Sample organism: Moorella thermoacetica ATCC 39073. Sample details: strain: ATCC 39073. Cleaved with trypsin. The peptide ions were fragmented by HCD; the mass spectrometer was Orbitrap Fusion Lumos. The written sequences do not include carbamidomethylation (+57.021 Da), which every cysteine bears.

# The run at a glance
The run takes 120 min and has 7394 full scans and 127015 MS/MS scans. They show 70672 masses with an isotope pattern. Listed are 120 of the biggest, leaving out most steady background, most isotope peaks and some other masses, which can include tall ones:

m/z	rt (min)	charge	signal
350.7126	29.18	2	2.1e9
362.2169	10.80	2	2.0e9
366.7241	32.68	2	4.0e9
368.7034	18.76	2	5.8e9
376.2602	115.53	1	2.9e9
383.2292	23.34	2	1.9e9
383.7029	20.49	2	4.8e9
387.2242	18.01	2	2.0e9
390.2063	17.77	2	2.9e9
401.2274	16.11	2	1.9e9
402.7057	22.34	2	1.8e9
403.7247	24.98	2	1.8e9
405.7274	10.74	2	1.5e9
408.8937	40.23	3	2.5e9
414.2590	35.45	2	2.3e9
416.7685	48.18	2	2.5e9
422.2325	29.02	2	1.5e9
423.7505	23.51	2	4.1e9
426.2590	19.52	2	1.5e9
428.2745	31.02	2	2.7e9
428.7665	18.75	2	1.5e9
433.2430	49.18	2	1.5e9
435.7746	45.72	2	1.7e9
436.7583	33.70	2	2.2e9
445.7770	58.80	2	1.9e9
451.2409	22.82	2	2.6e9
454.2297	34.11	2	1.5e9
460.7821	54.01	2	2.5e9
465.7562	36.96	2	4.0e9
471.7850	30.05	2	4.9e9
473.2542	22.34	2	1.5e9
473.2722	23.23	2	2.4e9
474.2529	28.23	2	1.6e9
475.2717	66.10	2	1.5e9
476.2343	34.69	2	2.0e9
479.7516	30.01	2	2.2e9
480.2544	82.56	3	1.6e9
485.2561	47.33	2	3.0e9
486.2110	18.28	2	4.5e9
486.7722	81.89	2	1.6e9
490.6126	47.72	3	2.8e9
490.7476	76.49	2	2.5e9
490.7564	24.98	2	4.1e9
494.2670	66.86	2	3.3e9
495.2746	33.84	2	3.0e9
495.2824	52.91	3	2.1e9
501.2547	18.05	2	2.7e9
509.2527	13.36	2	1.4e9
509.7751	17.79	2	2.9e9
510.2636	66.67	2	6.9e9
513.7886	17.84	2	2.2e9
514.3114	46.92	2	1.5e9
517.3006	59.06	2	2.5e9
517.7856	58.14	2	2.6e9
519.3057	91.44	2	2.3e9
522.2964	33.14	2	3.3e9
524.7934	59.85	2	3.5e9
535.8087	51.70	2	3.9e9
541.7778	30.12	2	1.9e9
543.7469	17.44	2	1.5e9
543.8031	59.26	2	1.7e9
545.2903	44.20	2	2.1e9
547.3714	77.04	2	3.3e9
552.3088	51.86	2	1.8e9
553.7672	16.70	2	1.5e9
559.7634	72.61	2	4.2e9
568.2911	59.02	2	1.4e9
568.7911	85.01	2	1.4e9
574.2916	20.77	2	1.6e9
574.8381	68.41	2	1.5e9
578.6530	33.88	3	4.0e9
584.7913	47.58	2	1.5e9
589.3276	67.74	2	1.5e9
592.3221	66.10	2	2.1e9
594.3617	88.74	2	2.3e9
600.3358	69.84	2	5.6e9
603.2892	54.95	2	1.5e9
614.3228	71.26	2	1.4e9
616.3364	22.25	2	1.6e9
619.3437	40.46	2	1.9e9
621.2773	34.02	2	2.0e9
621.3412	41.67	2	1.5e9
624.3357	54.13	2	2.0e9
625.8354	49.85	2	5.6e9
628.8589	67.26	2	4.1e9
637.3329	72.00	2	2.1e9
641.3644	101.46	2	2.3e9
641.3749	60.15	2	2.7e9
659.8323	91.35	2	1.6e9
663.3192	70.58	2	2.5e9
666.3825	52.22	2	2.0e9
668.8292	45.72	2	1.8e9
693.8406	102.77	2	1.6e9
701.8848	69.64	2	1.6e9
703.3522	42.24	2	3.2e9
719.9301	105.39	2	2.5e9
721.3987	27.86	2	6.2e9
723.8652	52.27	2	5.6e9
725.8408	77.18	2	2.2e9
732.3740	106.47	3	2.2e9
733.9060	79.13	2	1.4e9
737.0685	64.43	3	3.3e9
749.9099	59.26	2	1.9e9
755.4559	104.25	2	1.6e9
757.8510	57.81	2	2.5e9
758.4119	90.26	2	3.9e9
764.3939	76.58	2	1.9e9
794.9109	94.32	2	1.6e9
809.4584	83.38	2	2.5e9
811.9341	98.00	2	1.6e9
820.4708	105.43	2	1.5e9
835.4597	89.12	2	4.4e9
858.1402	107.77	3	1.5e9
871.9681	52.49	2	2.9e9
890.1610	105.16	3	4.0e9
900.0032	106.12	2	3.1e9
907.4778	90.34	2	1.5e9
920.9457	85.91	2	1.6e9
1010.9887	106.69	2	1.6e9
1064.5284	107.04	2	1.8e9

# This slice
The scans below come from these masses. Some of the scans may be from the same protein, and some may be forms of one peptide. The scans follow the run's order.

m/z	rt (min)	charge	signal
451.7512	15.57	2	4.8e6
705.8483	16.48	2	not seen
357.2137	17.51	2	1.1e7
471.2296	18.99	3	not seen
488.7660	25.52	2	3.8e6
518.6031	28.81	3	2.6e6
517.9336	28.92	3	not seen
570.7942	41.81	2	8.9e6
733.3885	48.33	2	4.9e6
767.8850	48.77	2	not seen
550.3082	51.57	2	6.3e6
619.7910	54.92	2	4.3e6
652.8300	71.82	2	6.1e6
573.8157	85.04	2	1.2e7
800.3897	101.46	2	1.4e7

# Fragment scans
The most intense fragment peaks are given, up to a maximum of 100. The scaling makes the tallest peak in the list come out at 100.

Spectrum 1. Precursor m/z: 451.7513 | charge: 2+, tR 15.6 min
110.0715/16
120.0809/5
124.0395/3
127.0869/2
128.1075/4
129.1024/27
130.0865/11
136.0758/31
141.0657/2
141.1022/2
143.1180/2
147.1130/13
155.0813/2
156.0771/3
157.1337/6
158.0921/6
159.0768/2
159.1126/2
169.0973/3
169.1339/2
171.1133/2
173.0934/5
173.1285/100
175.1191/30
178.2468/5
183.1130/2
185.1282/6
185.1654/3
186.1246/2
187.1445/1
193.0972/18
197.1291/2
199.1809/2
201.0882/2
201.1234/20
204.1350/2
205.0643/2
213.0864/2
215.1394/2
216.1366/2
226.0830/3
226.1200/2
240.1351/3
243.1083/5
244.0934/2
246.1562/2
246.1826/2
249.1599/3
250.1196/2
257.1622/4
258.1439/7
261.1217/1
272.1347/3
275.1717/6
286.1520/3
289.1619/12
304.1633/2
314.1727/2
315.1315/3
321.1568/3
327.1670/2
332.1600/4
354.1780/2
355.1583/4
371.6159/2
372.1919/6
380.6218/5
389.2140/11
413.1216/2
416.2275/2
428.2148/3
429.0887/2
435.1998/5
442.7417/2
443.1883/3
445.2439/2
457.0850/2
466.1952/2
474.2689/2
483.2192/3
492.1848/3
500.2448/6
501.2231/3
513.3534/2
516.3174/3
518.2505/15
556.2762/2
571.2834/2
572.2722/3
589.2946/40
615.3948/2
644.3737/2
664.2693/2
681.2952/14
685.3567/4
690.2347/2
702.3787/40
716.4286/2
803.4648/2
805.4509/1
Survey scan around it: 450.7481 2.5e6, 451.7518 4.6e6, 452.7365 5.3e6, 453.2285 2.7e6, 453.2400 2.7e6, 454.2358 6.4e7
Explained peaks: 147.1130 = y1 +K, 275.1717 = y2 +Q, 389.2140 = y3 +N, 589.2946 = y5 +AE, 702.3787 = y6 +I, 201.1234 = b2 +SI, 129.1024 = y1-H2O, 130.0865 = y1-NH3, 257.1622 = y2-H2O, 258.1439 = y2-NH3, 372.1919 = y3-NH3, 500.2448 = y4-H2O, 571.2834 = y5-H2O, 572.2722 = y5-NH3, 685.3567 = y6-NH3, 183.1130 = b2-H2O, 173.1285 = a2, 442.7417 = precursor-H2O^2, 157.1337 = IA-CO internal, 173.0934 = AE-CO internal, 185.1282 = IA internal, 201.0882 = AE internal, 226.0830 = EN-H2O internal, 243.1083 = NQ internal, 244.0934 = EN internal, 314.1727 = IAE internal, 315.1315 = AEN internal, 428.2148 = IAEN internal, 443.1883 = AENQ internal
Suggested sequence: SIIAENQK
Match confidence: confident
From: Peptidase S1 and S6, chymotrypsin/Hap (Moth_0500, Q2RL59)

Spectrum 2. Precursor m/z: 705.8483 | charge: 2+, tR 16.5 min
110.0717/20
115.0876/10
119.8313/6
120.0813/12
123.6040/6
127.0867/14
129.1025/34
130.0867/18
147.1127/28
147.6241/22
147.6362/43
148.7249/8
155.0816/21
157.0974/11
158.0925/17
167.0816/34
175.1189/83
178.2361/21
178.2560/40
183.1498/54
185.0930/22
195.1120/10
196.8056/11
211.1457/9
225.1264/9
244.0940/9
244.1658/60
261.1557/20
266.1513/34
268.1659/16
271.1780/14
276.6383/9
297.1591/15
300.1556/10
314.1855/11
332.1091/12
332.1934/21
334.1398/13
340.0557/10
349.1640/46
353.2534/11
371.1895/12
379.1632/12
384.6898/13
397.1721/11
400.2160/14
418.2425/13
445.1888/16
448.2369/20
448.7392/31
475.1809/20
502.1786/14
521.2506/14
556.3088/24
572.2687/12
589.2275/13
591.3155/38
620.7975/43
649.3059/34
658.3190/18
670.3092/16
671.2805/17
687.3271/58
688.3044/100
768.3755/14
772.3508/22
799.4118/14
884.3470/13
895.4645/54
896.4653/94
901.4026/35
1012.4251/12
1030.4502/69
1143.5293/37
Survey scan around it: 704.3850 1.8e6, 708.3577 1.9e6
Explained peaks: 147.1127 = y1 +K, 521.2506 = y5, 658.3190 = y6 +H, 772.3508 = y7 +N, 901.4026 = y8 +E, 1030.4502 = y9 +E, 1143.5293 = y10 +I, 572.2687 = y10^2, 620.7975 = y11^2 +P, 649.3059 = y12^2 +G, 268.1659 = b3 +LGP, 129.1025 = y1-H2O, 130.0867 = y1-NH3, 1012.4251 = y9-H2O, 110.0717 = imm. H
Suggested sequence: LGPIEENHSESAK
Match confidence: confident
From: Peptidase S1 and S6, chymotrypsin/Hap (Moth_0500, Q2RL59)

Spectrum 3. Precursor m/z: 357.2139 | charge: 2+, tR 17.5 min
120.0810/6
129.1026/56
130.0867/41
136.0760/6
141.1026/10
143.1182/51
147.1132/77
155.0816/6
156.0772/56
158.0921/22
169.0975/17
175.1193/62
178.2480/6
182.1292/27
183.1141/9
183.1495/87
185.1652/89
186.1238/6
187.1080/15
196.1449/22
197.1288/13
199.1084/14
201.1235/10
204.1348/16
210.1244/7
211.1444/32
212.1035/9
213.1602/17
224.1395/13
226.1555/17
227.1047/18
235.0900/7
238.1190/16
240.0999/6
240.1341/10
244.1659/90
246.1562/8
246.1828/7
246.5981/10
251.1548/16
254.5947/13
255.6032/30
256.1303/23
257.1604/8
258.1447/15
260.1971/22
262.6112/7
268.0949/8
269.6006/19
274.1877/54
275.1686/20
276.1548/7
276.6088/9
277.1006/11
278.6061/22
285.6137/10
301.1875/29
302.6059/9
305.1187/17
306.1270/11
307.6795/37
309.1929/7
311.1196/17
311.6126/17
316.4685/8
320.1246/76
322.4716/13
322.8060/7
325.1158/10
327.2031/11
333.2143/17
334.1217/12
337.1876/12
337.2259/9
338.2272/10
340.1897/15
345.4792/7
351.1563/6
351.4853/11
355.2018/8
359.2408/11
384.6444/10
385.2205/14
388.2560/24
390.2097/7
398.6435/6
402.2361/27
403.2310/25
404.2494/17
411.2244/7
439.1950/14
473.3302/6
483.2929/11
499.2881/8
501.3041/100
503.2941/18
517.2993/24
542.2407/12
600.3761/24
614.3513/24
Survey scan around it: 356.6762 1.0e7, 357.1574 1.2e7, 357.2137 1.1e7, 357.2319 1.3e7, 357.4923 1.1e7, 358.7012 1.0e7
Explained peaks: 147.1132 = y1 +K, 204.1348 = y2 +G, 275.1686 = y3 +A, 388.2560 = y4 +L, 517.2993 = y5 +E, 614.3513 = y6 +P, 307.6795 = y6^2, 197.1288 = b2 +VP, 129.1026 = y1-H2O, 130.0867 = y1-NH3, 186.1238 = y2-H2O, 187.1080 = y2-NH3, 257.1604 = y3-H2O, 258.1447 = y3-NH3, 499.2881 = y5-H2O
Suggested sequence: VPELAGK
Match confidence: confident
From: Peptidase S1 and S6, chymotrypsin/Hap (Moth_0500, Q2RL59)

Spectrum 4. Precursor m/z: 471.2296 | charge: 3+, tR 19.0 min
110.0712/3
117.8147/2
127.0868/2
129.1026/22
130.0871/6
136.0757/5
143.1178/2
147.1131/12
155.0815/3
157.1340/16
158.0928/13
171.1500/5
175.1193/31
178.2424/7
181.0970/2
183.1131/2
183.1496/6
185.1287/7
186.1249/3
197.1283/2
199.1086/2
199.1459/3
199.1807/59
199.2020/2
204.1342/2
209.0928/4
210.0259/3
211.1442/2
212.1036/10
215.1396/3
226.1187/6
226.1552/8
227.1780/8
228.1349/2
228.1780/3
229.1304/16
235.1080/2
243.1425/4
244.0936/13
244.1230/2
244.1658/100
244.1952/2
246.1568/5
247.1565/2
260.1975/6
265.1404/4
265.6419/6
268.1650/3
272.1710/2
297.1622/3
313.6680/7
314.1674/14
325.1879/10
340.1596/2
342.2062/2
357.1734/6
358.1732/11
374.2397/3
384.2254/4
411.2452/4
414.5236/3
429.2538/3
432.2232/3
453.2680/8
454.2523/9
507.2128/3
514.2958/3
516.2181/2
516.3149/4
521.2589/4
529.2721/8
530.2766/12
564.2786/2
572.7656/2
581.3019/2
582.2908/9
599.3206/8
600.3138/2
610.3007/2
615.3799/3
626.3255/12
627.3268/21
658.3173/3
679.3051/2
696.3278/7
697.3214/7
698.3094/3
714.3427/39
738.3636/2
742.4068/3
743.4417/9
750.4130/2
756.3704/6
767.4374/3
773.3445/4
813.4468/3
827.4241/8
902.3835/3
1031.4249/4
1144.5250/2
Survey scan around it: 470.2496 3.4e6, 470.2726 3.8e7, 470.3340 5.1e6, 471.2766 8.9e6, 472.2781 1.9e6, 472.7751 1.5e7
Compared with scan 2, this peptide measures about 0.98 Da heavier. Shared peaks include that scan's b3, y1, y5 and y6. Moved by the same mass, divided by the ion's charge: that scan's y7 to 773.3445, y8 to 902.3835, y9 to 1031.4249, y10 to 1144.5250, y10^2 to 572.7656.
Explained peaks: 147.1131 = y1 +K, 521.2589 = y5, 658.3173 = y6 +H, 773.3445 = y7 +N[Deamidated], 902.3835 = y8 +E, 1031.4249 = y9 +E, 516.2181 = y9^2, 1144.5250 = y10 +I, 572.7656 = y10^2, 268.1650 = b3 +LGP, 129.1026 = y1-H2O, 130.0871 = y1-NH3, 507.2128 = y9-H2O^2, 143.1178 = a2, 110.0712 = imm. H
Suggested sequence: LGPIEEN[Deamidated]HSESAK
Match confidence: fairly confident
From: Peptidase S1 and S6, chymotrypsin/Hap (Moth_0500, Q2RL59)

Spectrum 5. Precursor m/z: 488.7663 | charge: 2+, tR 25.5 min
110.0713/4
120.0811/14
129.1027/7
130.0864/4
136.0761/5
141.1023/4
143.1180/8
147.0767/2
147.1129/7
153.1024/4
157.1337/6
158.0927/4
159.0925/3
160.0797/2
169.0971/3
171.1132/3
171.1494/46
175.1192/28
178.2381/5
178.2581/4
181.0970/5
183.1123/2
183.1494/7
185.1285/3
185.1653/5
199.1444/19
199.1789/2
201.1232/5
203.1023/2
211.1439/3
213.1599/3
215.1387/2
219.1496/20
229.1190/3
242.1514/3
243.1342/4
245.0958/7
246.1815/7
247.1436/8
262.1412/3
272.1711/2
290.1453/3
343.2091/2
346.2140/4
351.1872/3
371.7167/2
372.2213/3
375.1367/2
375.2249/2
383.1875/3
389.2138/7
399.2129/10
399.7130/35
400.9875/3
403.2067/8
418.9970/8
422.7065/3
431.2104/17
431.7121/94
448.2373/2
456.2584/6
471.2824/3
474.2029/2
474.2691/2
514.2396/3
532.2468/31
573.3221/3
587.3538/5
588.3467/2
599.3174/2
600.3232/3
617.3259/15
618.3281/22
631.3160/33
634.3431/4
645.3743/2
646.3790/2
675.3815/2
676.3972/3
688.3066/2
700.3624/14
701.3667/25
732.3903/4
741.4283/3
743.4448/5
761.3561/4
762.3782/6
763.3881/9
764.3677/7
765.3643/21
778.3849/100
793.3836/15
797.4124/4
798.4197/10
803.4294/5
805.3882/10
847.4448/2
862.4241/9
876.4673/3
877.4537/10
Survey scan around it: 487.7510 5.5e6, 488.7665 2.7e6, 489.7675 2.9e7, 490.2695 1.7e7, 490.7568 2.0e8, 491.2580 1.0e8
Explained peaks: 175.1192 = y1 +R, 403.2067 = y3 +NN, 532.2468 = y4 +E, 631.3160 = y5 +V, 778.3849 = y6 +F, 877.4537 = y7 +V, 199.1444 = b2 +VV, 346.2140 = b3 +F, 158.0927 = y1-NH3, 514.2396 = y4-H2O, 761.3561 = y6-NH3, 171.1494 = a2, 120.0811 = imm. F
Suggested sequence: VVFVENNR
Match confidence: confident
From: Methyltransferase small (Moth_0936, Q2RJY6)

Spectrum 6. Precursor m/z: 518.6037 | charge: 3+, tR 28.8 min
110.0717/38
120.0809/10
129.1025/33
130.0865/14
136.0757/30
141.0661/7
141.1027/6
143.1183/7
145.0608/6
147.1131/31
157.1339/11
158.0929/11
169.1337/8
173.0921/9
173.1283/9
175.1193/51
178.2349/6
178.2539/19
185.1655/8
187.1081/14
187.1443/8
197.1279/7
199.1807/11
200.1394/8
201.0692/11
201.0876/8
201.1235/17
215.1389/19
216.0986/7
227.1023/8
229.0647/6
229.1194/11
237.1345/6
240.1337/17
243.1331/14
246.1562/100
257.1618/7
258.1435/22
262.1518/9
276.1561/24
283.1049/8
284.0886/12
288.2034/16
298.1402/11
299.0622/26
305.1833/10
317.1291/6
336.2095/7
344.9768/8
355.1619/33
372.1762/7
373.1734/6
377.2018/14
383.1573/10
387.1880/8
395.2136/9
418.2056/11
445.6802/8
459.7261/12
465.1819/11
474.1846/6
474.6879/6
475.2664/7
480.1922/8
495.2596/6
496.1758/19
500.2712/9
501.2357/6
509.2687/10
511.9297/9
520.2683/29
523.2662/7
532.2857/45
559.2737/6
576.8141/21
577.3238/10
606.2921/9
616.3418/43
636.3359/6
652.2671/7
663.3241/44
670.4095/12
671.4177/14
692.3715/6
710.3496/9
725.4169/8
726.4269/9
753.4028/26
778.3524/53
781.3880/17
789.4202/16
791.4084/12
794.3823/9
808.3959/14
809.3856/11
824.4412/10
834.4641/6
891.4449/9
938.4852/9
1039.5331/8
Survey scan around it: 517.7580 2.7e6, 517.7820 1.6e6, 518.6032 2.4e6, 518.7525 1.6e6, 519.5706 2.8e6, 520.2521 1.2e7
Explained peaks: 175.1193 = y1 +R, 246.1562 = y2 +A, 418.2056 = y4 +GD, 616.3418 = y6 +VV, 753.4028 = y7 +H, 377.2018 = y7^2, 824.4412 = y8 +A, 938.4852 = y9 +N, 1039.5331 = y10 +T, 520.2683 = y10^2, 576.8141 = y11^2 +I, 283.1049 = b3-H2O, 284.0886 = b3-NH3, 383.1573 = b4-NH3, 495.2596 = b5-H2O, 710.3496 = b7-H2O, 781.3880 = b8-H2O, 459.7261 = b9-H2O^2, 158.0929 = a2, 511.9297 = precursor-H2O^3, 110.0717 = imm. H
Suggested sequence: QGDVITNAHVVGDAR picked at isotope +2
Match confidence: confident
From: Peptidase S1 and S6, chymotrypsin/Hap (Moth_0500, Q2RL59)

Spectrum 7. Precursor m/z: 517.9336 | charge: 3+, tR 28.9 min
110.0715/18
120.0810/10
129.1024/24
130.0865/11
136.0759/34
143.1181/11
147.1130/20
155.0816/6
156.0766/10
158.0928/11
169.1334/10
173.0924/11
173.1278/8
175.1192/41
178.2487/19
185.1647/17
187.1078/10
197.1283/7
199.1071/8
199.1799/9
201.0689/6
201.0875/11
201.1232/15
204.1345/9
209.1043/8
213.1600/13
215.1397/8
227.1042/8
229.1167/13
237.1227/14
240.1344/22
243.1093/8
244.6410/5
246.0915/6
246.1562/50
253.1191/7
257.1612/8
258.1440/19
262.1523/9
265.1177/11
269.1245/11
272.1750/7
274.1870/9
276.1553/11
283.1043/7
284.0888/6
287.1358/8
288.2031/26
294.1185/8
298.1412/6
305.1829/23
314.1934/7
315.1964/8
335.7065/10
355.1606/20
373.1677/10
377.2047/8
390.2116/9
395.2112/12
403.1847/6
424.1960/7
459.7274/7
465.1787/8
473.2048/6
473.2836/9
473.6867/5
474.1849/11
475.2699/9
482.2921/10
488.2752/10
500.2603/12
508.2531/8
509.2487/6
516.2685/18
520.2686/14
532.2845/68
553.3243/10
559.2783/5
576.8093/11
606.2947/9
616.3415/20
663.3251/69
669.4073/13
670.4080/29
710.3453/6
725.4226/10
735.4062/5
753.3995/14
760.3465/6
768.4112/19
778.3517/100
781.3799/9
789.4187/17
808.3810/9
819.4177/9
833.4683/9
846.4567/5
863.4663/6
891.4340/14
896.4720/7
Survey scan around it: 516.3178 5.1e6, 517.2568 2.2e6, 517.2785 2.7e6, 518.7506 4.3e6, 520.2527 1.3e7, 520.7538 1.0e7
Explained peaks: 175.1192 = y1 +R, 246.1562 = y2 +A, 616.3415 = y6, 753.3995 = y7 +H, 377.2047 = y7^2, 520.2686 = y10^2 +TNA, 576.8093 = y11^2 +I, 283.1043 = b3-H2O, 284.0888 = b3-NH3, 710.3453 = b7-H2O, 781.3799 = b8-H2O, 459.7274 = b9-H2O^2, 158.0928 = a2, 110.0715 = imm. H
Suggested sequence: QGDVITNAHVVGDAR
Match confidence: fairly confident
From: Peptidase S1 and S6, chymotrypsin/Hap (Moth_0500, Q2RL59)
Likely interfering peptide: HAHGLPEAEDLQSQAHAVR [z=4] - 209.1043 = b2, 274.1870 = y2, 403.1847 = b4, 516.2685 = b5, 553.3243 = y5, 768.4112 = y7, 896.4720 = y8

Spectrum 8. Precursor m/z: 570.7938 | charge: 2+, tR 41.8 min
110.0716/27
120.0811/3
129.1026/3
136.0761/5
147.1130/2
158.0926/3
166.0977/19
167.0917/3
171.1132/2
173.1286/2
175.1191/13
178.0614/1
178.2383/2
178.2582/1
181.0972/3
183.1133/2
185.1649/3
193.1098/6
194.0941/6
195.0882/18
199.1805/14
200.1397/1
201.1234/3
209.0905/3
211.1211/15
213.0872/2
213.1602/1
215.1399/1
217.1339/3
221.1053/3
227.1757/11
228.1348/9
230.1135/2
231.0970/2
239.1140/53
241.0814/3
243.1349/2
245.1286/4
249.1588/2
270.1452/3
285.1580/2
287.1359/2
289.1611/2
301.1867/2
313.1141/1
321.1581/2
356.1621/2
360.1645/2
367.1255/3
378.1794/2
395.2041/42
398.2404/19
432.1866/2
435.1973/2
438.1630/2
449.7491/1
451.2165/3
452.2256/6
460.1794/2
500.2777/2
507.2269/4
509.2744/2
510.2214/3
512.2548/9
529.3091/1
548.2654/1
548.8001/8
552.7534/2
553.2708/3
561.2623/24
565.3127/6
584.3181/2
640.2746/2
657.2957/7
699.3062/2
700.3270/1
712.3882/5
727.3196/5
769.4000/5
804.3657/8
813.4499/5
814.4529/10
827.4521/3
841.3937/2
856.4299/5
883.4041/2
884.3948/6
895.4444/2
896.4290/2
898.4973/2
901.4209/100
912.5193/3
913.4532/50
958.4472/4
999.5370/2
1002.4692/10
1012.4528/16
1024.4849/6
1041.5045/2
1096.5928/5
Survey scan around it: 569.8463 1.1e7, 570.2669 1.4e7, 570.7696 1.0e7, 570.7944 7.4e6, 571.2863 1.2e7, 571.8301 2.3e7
Explained peaks: 175.1191 = y1 +R, 289.1611 = y2 +N, 452.2256 = y3 +Y, 565.3127 = y4 +L, 712.3882 = y5 +F, 769.4000 = y6 +G, 856.4299 = y7 +S, 913.4532 = y8 +G, 1041.5045 = y9 +Q, 228.1348 = b2 +VQ, 285.1580 = b3 +G, 158.0926 = y1-NH3, 435.1973 = y3-NH3, 895.4444 = y8-H2O, 896.4290 = y8-NH3, 1024.4849 = y9-NH3, 512.2548 = y9-H2O^2, 200.1397 = a2, 120.0811 = imm. F, 136.0761 = imm. Y
Suggested sequence: VQGSGFLYNR
Match confidence: confident
From: Peptidase S1 and S6, chymotrypsin/Hap (Moth_0500, Q2RL59)
Likely interfering peptide: LLVTSVQPPGK [z=2] - 147.1130 = y1, 227.1757 = b2, 301.1867 = y3, 398.2404 = y4, 813.4499 = y8, 912.5193 = y9

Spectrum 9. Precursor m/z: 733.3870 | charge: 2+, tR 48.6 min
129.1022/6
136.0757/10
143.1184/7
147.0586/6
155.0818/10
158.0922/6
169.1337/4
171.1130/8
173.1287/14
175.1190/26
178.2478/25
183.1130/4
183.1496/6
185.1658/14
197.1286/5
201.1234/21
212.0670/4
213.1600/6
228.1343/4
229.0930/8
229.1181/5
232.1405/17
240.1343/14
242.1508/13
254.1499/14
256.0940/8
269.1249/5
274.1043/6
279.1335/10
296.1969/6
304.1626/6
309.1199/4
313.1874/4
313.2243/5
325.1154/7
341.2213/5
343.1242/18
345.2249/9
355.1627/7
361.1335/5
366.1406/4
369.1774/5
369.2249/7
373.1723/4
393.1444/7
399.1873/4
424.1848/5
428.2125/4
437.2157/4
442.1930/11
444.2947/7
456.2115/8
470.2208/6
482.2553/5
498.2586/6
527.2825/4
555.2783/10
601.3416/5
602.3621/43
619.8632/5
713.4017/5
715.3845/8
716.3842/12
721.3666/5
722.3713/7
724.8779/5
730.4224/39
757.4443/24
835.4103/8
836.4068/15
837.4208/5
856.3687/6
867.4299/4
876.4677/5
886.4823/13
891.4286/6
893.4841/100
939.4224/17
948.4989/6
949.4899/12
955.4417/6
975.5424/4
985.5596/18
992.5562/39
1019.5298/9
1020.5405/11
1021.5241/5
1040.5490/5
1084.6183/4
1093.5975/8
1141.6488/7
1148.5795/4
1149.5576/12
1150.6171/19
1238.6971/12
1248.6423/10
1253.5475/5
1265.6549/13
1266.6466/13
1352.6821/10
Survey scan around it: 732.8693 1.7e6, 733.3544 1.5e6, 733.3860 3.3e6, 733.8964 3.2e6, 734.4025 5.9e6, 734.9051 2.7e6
Explained peaks: 175.1190 = y1 +R, 232.1405 = y2 +G, 345.2249 = y3 +I, 444.2947 = y4 +V, 602.3621 = y6 +GT, 730.4224 = y7 +Q, 893.4841 = y8 +Y, 992.5562 = y9 +V, 1093.5975 = y10 +T, 1150.6171 = y11 +G, 1265.6549 = y12 +D, 1352.6821 = y13 +S, 201.1234 = b2 +LS, 373.1723 = b4 +DG, 158.0922 = y1-NH3, 713.4017 = y7-NH3, 183.1130 = b2-H2O, 355.1627 = b4-H2O, 456.2115 = b5-H2O, 555.2783 = b6-H2O, 173.1287 = a2, 724.8779 = precursor-NH3^2, 143.1184 = IG-CO internal, 171.1130 = IG internal, 185.1658 = VI-CO internal, 213.1600 = VI internal, 256.0940 = DGT-H2O internal, 274.1043 = DGT internal, 361.1335 = SDGT internal, 136.0757 = imm. Y
Suggested sequence: LSDGTVYQGTVIGR
Match confidence: confident
From: Peptidase S1 and S6, chymotrypsin/Hap (Moth_0500, Q2RL59)
Likely interfering peptide: NNPGVVEPATEVLK [z=2] - 229.0930 = b2, 757.4443 = y7, 985.5596 = y9, 1084.6183 = y10, 1141.6488 = y11, 1238.6971 = y12

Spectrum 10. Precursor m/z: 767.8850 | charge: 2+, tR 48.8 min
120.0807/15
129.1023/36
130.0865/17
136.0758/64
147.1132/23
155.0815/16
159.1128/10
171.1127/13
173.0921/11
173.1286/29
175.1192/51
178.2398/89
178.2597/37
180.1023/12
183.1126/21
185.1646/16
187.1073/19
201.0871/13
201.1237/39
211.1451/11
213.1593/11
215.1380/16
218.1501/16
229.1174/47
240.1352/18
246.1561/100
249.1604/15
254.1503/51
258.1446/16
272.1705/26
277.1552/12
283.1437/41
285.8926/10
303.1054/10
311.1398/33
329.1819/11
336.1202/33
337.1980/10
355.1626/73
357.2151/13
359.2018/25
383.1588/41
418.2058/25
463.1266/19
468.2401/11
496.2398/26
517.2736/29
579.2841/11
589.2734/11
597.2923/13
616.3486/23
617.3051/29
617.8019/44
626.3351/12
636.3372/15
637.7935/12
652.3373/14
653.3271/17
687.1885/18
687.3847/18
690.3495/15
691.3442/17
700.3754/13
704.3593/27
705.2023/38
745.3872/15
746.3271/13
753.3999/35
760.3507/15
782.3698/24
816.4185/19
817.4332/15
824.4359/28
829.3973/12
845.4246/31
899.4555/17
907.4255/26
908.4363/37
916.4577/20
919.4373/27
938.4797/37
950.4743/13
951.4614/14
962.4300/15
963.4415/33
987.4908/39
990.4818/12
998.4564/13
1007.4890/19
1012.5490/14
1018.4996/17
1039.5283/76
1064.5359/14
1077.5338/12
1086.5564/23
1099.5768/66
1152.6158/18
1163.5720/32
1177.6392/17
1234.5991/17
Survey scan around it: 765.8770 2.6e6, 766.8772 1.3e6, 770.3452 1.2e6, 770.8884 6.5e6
Against scan 7, this peptide measures about 17.02 Da lighter. The peaks in common include that scan's y1, y2, y6 and y7.
Explained peaks: 175.1192 = y1 +R, 246.1561 = y2 +A, 418.2058 = y4 +GD, 517.2736 = y5 +V, 616.3486 = y6 +V, 753.3999 = y7 +H, 824.4359 = y8 +A, 938.4797 = y9 +N, 1039.5283 = y10 +T, 1152.6158 = y11 +I, 383.1588 = b4, 496.2398 = b5 +I, 597.2923 = b6 +T, 782.3698 = b8 +NA, 919.4373 = b9 +H, 1018.4996 = b10 +V, 579.2841 = b6-H2O, 355.1626 = a4, 329.1819 = ITN internal
Suggested sequence: [Gln->pyro-Glu]-QGDVITNAHVVGDAR
Match confidence: confident
From: Peptidase S1 and S6, chymotrypsin/Hap (Moth_0500, Q2RL59)

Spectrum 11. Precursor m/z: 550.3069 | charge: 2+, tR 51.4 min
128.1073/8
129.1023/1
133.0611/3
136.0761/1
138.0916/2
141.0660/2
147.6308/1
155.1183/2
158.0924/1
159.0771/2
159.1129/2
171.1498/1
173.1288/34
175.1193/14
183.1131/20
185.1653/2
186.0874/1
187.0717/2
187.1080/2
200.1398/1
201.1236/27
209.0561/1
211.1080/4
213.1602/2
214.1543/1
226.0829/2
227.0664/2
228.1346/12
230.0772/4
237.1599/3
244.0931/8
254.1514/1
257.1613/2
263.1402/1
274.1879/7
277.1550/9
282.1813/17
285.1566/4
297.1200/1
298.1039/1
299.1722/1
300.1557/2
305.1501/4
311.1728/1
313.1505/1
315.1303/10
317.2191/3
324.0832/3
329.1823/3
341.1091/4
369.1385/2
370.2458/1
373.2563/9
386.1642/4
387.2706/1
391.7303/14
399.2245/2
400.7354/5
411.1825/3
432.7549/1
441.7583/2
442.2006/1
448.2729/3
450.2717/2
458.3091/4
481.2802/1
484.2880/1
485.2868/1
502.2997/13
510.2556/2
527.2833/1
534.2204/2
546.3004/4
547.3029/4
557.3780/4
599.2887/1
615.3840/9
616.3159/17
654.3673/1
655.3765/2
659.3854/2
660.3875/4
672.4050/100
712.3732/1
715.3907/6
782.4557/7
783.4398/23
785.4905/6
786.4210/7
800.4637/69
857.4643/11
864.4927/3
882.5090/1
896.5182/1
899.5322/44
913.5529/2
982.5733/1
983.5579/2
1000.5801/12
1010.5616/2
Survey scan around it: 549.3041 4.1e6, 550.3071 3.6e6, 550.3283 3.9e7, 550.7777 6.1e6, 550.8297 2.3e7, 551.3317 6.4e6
Explained peaks: 175.1193 = y1 +R, 274.1879 = y2 +V, 387.2706 = y3 +L, 458.3091 = y4 +A, 557.3780 = y5 +V, 672.4050 = y6 +D, 785.4905 = y7 +I, 913.5529 = y8 +Q, 187.0717 = b2 +GE, 315.1303 = b3 +Q, 158.0924 = y1-NH3, 257.1613 = y2-NH3, 370.2458 = y3-NH3, 655.3765 = y6-NH3, 896.5182 = y8-NH3, 448.2729 = y8-H2O^2, 297.1200 = b3-H2O, 298.1039 = b3-NH3, 159.0771 = a2, 399.2245 = IDVA internal
Suggested sequence: GEQIDVALVR
Match confidence: confident
From: Peptidase S1 and S6, chymotrypsin/Hap (Moth_0500, Q2RL59)
Likely interfering peptide: VTVQGLEVVR [z=2] - 201.1236 = b2, 373.2563 = y3, 502.2997 = y4, 615.3840 = y5, 800.4637 = y7, 899.5322 = y8, 1000.5801 = y9

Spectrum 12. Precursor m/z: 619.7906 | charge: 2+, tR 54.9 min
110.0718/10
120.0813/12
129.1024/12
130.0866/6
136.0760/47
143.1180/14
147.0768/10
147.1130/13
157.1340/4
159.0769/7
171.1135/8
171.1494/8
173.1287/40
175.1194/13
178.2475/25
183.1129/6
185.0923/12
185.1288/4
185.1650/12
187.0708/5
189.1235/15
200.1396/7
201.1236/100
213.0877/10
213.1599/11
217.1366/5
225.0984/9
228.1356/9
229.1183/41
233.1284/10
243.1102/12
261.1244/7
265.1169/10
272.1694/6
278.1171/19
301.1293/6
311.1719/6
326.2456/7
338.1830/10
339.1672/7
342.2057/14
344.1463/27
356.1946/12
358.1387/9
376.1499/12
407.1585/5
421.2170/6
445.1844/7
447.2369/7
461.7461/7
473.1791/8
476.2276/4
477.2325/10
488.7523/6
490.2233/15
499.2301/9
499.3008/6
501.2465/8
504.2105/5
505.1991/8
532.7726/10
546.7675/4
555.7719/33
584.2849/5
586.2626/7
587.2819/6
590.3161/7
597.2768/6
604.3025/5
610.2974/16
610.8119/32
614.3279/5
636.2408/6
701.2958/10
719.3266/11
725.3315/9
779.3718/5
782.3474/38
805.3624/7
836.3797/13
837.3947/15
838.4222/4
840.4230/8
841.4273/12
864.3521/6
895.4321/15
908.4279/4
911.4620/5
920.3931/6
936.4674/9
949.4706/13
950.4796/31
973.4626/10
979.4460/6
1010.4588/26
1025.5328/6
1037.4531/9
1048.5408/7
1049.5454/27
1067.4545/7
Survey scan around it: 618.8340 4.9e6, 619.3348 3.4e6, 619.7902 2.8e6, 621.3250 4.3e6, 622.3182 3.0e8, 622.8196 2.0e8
Explained peaks: 147.1130 = y1 +K, 447.2369 = y3 +HY, 610.2974 = y4 +Y, 725.3315 = y5 +D, 782.3474 = y6 +G, 895.4321 = y7 +I, 1010.4588 = y8 +D, 229.1183 = b2 +DL, 344.1463 = b3 +D, 129.1024 = y1-H2O, 130.0866 = y1-NH3, 201.1236 = a2, 342.2057 = LDI internal, 473.1791 = GDYH internal, 110.0718 = imm. H, 136.0760 = imm. Y
Suggested sequence: DLDIGDYHYK
Match confidence: confident
From: Peptidase S1 and S6, chymotrypsin/Hap (Moth_0500, Q2RL59)

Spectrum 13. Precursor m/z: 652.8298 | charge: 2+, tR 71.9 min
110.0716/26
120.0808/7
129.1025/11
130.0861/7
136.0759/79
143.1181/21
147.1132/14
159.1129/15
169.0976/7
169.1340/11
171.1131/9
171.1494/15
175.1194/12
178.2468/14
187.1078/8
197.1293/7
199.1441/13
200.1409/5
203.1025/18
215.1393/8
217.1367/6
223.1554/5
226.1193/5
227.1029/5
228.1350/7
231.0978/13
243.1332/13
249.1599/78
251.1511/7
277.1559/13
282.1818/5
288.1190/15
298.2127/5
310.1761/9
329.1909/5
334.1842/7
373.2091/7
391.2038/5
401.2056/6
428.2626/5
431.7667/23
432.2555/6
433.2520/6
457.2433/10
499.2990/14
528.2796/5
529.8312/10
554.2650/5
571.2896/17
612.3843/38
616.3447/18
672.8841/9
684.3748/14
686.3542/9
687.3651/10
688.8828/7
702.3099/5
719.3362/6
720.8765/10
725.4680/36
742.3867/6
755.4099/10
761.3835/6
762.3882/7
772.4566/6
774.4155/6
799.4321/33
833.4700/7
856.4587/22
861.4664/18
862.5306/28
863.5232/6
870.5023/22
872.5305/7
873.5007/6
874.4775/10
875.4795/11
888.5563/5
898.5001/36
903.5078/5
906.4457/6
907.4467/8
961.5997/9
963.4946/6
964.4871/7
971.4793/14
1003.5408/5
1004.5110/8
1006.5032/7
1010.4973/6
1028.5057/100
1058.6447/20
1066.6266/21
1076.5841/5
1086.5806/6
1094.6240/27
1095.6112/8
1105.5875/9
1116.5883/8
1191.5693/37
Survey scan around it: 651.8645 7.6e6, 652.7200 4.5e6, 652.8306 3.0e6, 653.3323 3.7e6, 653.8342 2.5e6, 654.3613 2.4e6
Explained peaks: 147.1132 = y1 +K, 310.1761 = y2 +Y, 457.2433 = y3 +F, 571.2896 = y4 +N, 684.3748 = y5 +L, 755.4099 = y6 +A, 856.4587 = y7 +T, 971.4793 = y8 +D, 1028.5057 = y9 +G, 1191.5693 = y10 +Y, 277.1559 = b2 +IY, 129.1025 = y1-H2O, 130.0861 = y1-NH3, 554.2650 = y4-NH3, 1010.4973 = y9-H2O, 249.1599 = a2, 288.1190 = DTA internal, 401.2056 = DTAL internal, 120.0808 = imm. F, 136.0759 = imm. Y
Suggested sequence: IYGDTALNFYK
Match confidence: confident
From: Methyltransferase small (Moth_0936, Q2RJY6)
Likely interfering peptide: RLEELTGVPVHLIAVGPR [z=3] - 175.1194 = y1, 329.1909 = y3, 428.2626 = y4, 499.2990 = y5, 528.2796 = b4, 612.3843 = y6, 725.4680 = y7, 799.4321 = b7, 862.5306 = y8, 898.5001 = b8, 961.5997 = y9, 1058.6447 = y10, 1094.6240 = b10

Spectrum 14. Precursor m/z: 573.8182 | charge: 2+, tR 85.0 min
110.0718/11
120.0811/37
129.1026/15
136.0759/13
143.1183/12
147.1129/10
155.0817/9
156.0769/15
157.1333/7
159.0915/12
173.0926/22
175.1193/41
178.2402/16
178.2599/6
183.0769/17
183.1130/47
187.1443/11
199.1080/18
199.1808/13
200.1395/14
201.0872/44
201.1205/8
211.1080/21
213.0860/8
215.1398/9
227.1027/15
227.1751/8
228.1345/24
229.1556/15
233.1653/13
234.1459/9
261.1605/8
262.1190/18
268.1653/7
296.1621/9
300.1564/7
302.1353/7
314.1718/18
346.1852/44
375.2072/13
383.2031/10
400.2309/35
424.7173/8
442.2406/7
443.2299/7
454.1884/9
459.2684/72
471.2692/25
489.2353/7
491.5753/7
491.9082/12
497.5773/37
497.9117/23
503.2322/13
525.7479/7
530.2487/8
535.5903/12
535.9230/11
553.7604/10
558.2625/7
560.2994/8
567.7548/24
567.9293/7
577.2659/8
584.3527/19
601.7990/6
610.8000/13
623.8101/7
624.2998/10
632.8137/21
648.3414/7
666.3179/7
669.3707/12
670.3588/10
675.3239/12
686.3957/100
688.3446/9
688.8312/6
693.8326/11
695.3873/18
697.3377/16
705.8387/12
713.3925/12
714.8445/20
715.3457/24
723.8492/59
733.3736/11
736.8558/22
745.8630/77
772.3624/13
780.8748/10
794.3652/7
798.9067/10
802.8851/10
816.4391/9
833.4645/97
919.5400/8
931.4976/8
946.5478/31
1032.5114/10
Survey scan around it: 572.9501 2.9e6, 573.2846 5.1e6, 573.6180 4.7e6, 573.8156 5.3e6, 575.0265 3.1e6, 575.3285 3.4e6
Explained peaks: 175.1193 = y1 +R, 346.1852 = y3 +GN, 459.2684 = y4 +L, 686.3957 = y6 +NI, 833.4645 = y7 +F, 946.5478 = y8 +L, 201.0872 = b2 +EA, 314.1718 = b3 +L, 442.2406 = y4-NH3, 669.3707 = y6-NH3, 816.4391 = y7-NH3, 183.0769 = b2-H2O, 296.1621 = b3-H2O, 443.2299 = b4-H2O, 558.2625 = b5-NH3, 670.3588 = b6-H2O, 173.0926 = a2, 120.0811 = imm. F
Suggested sequence: EALFNILGNR
Match confidence: confident
From: Methyltransferase small (Moth_0936, Q2RJY6)

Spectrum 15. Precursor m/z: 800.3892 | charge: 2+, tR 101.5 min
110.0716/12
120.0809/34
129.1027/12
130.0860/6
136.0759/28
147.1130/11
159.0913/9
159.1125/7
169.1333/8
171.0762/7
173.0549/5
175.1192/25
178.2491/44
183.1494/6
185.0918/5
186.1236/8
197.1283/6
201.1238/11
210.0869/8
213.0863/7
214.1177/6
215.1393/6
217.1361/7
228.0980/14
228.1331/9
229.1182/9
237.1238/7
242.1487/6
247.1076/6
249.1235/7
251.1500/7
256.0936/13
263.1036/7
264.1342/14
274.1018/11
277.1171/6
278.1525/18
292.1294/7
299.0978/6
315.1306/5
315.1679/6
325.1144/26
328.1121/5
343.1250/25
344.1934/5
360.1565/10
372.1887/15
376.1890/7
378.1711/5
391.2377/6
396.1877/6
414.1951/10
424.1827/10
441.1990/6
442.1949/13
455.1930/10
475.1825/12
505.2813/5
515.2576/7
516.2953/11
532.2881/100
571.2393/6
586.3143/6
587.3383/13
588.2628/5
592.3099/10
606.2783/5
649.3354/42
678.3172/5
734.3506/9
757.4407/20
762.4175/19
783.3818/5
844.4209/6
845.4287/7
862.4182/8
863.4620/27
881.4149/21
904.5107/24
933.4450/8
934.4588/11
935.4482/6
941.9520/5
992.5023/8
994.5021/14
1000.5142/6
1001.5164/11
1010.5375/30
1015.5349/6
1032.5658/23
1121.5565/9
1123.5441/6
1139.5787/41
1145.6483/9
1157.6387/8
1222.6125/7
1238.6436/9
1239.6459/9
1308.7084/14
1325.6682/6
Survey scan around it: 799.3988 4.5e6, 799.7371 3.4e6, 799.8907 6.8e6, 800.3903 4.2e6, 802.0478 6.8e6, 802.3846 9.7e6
Explained peaks: 175.1192 = y1 +R, 532.2881 = y4 +PPY, 734.3506 = y6 +SD, 881.4149 = y7 +F, 994.5021 = y8 +I, 1222.6125 = y10 +DL, 378.1711 = b3 +ETF, 606.2783 = b5 +DL, 515.2576 = y4-NH3, 213.0863 = b2-H2O, 360.1565 = b3-H2O, 475.1825 = b4-H2O, 588.2628 = b5-H2O, 935.4482 = b8-H2O, 376.1890 = FDL internal, 120.0809 = imm. F, 136.0759 = imm. Y
Suggested sequence: ETFDLIFSDPPYR
Match confidence: fairly confident
From: Methyltransferase small (Moth_0936, Q2RJY6)
Likely interfering peptide: DGTSVEFTIGSNIMK [z=2] - 147.1130 = y1, 173.0549 = b2, 274.1018 = b3, 278.1525 = y2, 391.2377 = y3, 505.2813 = y4, 592.3099 = y5, 649.3354 = y6, 762.4175 = y7, 863.4620 = y8, 1010.5375 = y9, 1139.5787 = y10, 1238.6436 = y11

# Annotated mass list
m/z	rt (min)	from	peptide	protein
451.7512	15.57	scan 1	SIIAENQK	Peptidase S1 and S6, chymotrypsin/Hap (Q2RL59)
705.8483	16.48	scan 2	LGPIEENHSESAK	Peptidase S1 and S6, chymotrypsin/Hap (Q2RL59)
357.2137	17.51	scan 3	VPELAGK	Peptidase S1 and S6, chymotrypsin/Hap (Q2RL59)
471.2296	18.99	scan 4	LGPIEEN[Deamidated]HSESAK	Peptidase S1 and S6, chymotrypsin/Hap (Q2RL59)
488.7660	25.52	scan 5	VVFVENNR	Methyltransferase small (Q2RJY6)
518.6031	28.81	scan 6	QGDVITNAHVVGDAR picked at isotope +2	Peptidase S1 and S6, chymotrypsin/Hap (Q2RL59)
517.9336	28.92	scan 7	QGDVITNAHVVGDAR	Peptidase S1 and S6, chymotrypsin/Hap (Q2RL59)
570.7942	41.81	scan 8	VQGSGFLYNR	Peptidase S1 and S6, chymotrypsin/Hap (Q2RL59)
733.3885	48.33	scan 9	LSDGTVYQGTVIGR	Peptidase S1 and S6, chymotrypsin/Hap (Q2RL59)
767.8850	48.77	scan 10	[Gln->pyro-Glu]-QGDVITNAHVVGDAR	Peptidase S1 and S6, chymotrypsin/Hap (Q2RL59)
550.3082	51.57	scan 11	GEQIDVALVR	Peptidase S1 and S6, chymotrypsin/Hap (Q2RL59)
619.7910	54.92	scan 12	DLDIGDYHYK	Peptidase S1 and S6, chymotrypsin/Hap (Q2RL59)
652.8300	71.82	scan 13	IYGDTALNFYK	Methyltransferase small (Q2RJY6)
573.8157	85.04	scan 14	EALFNILGNR	Methyltransferase small (Q2RJY6)
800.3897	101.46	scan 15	ETFDLIFSDPPYR	Methyltransferase small (Q2RJY6)

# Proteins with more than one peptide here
- Scans 1, 2, 3, 4, 6, 7, 8, 9, 10, 11 and 12: 8 peptides of Peptidase S1 and S6, chymotrypsin/Hap (Moth_0500, Q2RL59). These scans cover residues 44-56, 62-69, 83-107, 113-143 and 184-193 of its 347 residues.
- Scans 5, 13, 14 and 15: 4 peptides of Methyltransferase small (Moth_0936, Q2RJY6). These scans cover residues 31-40, 68-75, 113-125 and 169-179 of its 192 residues.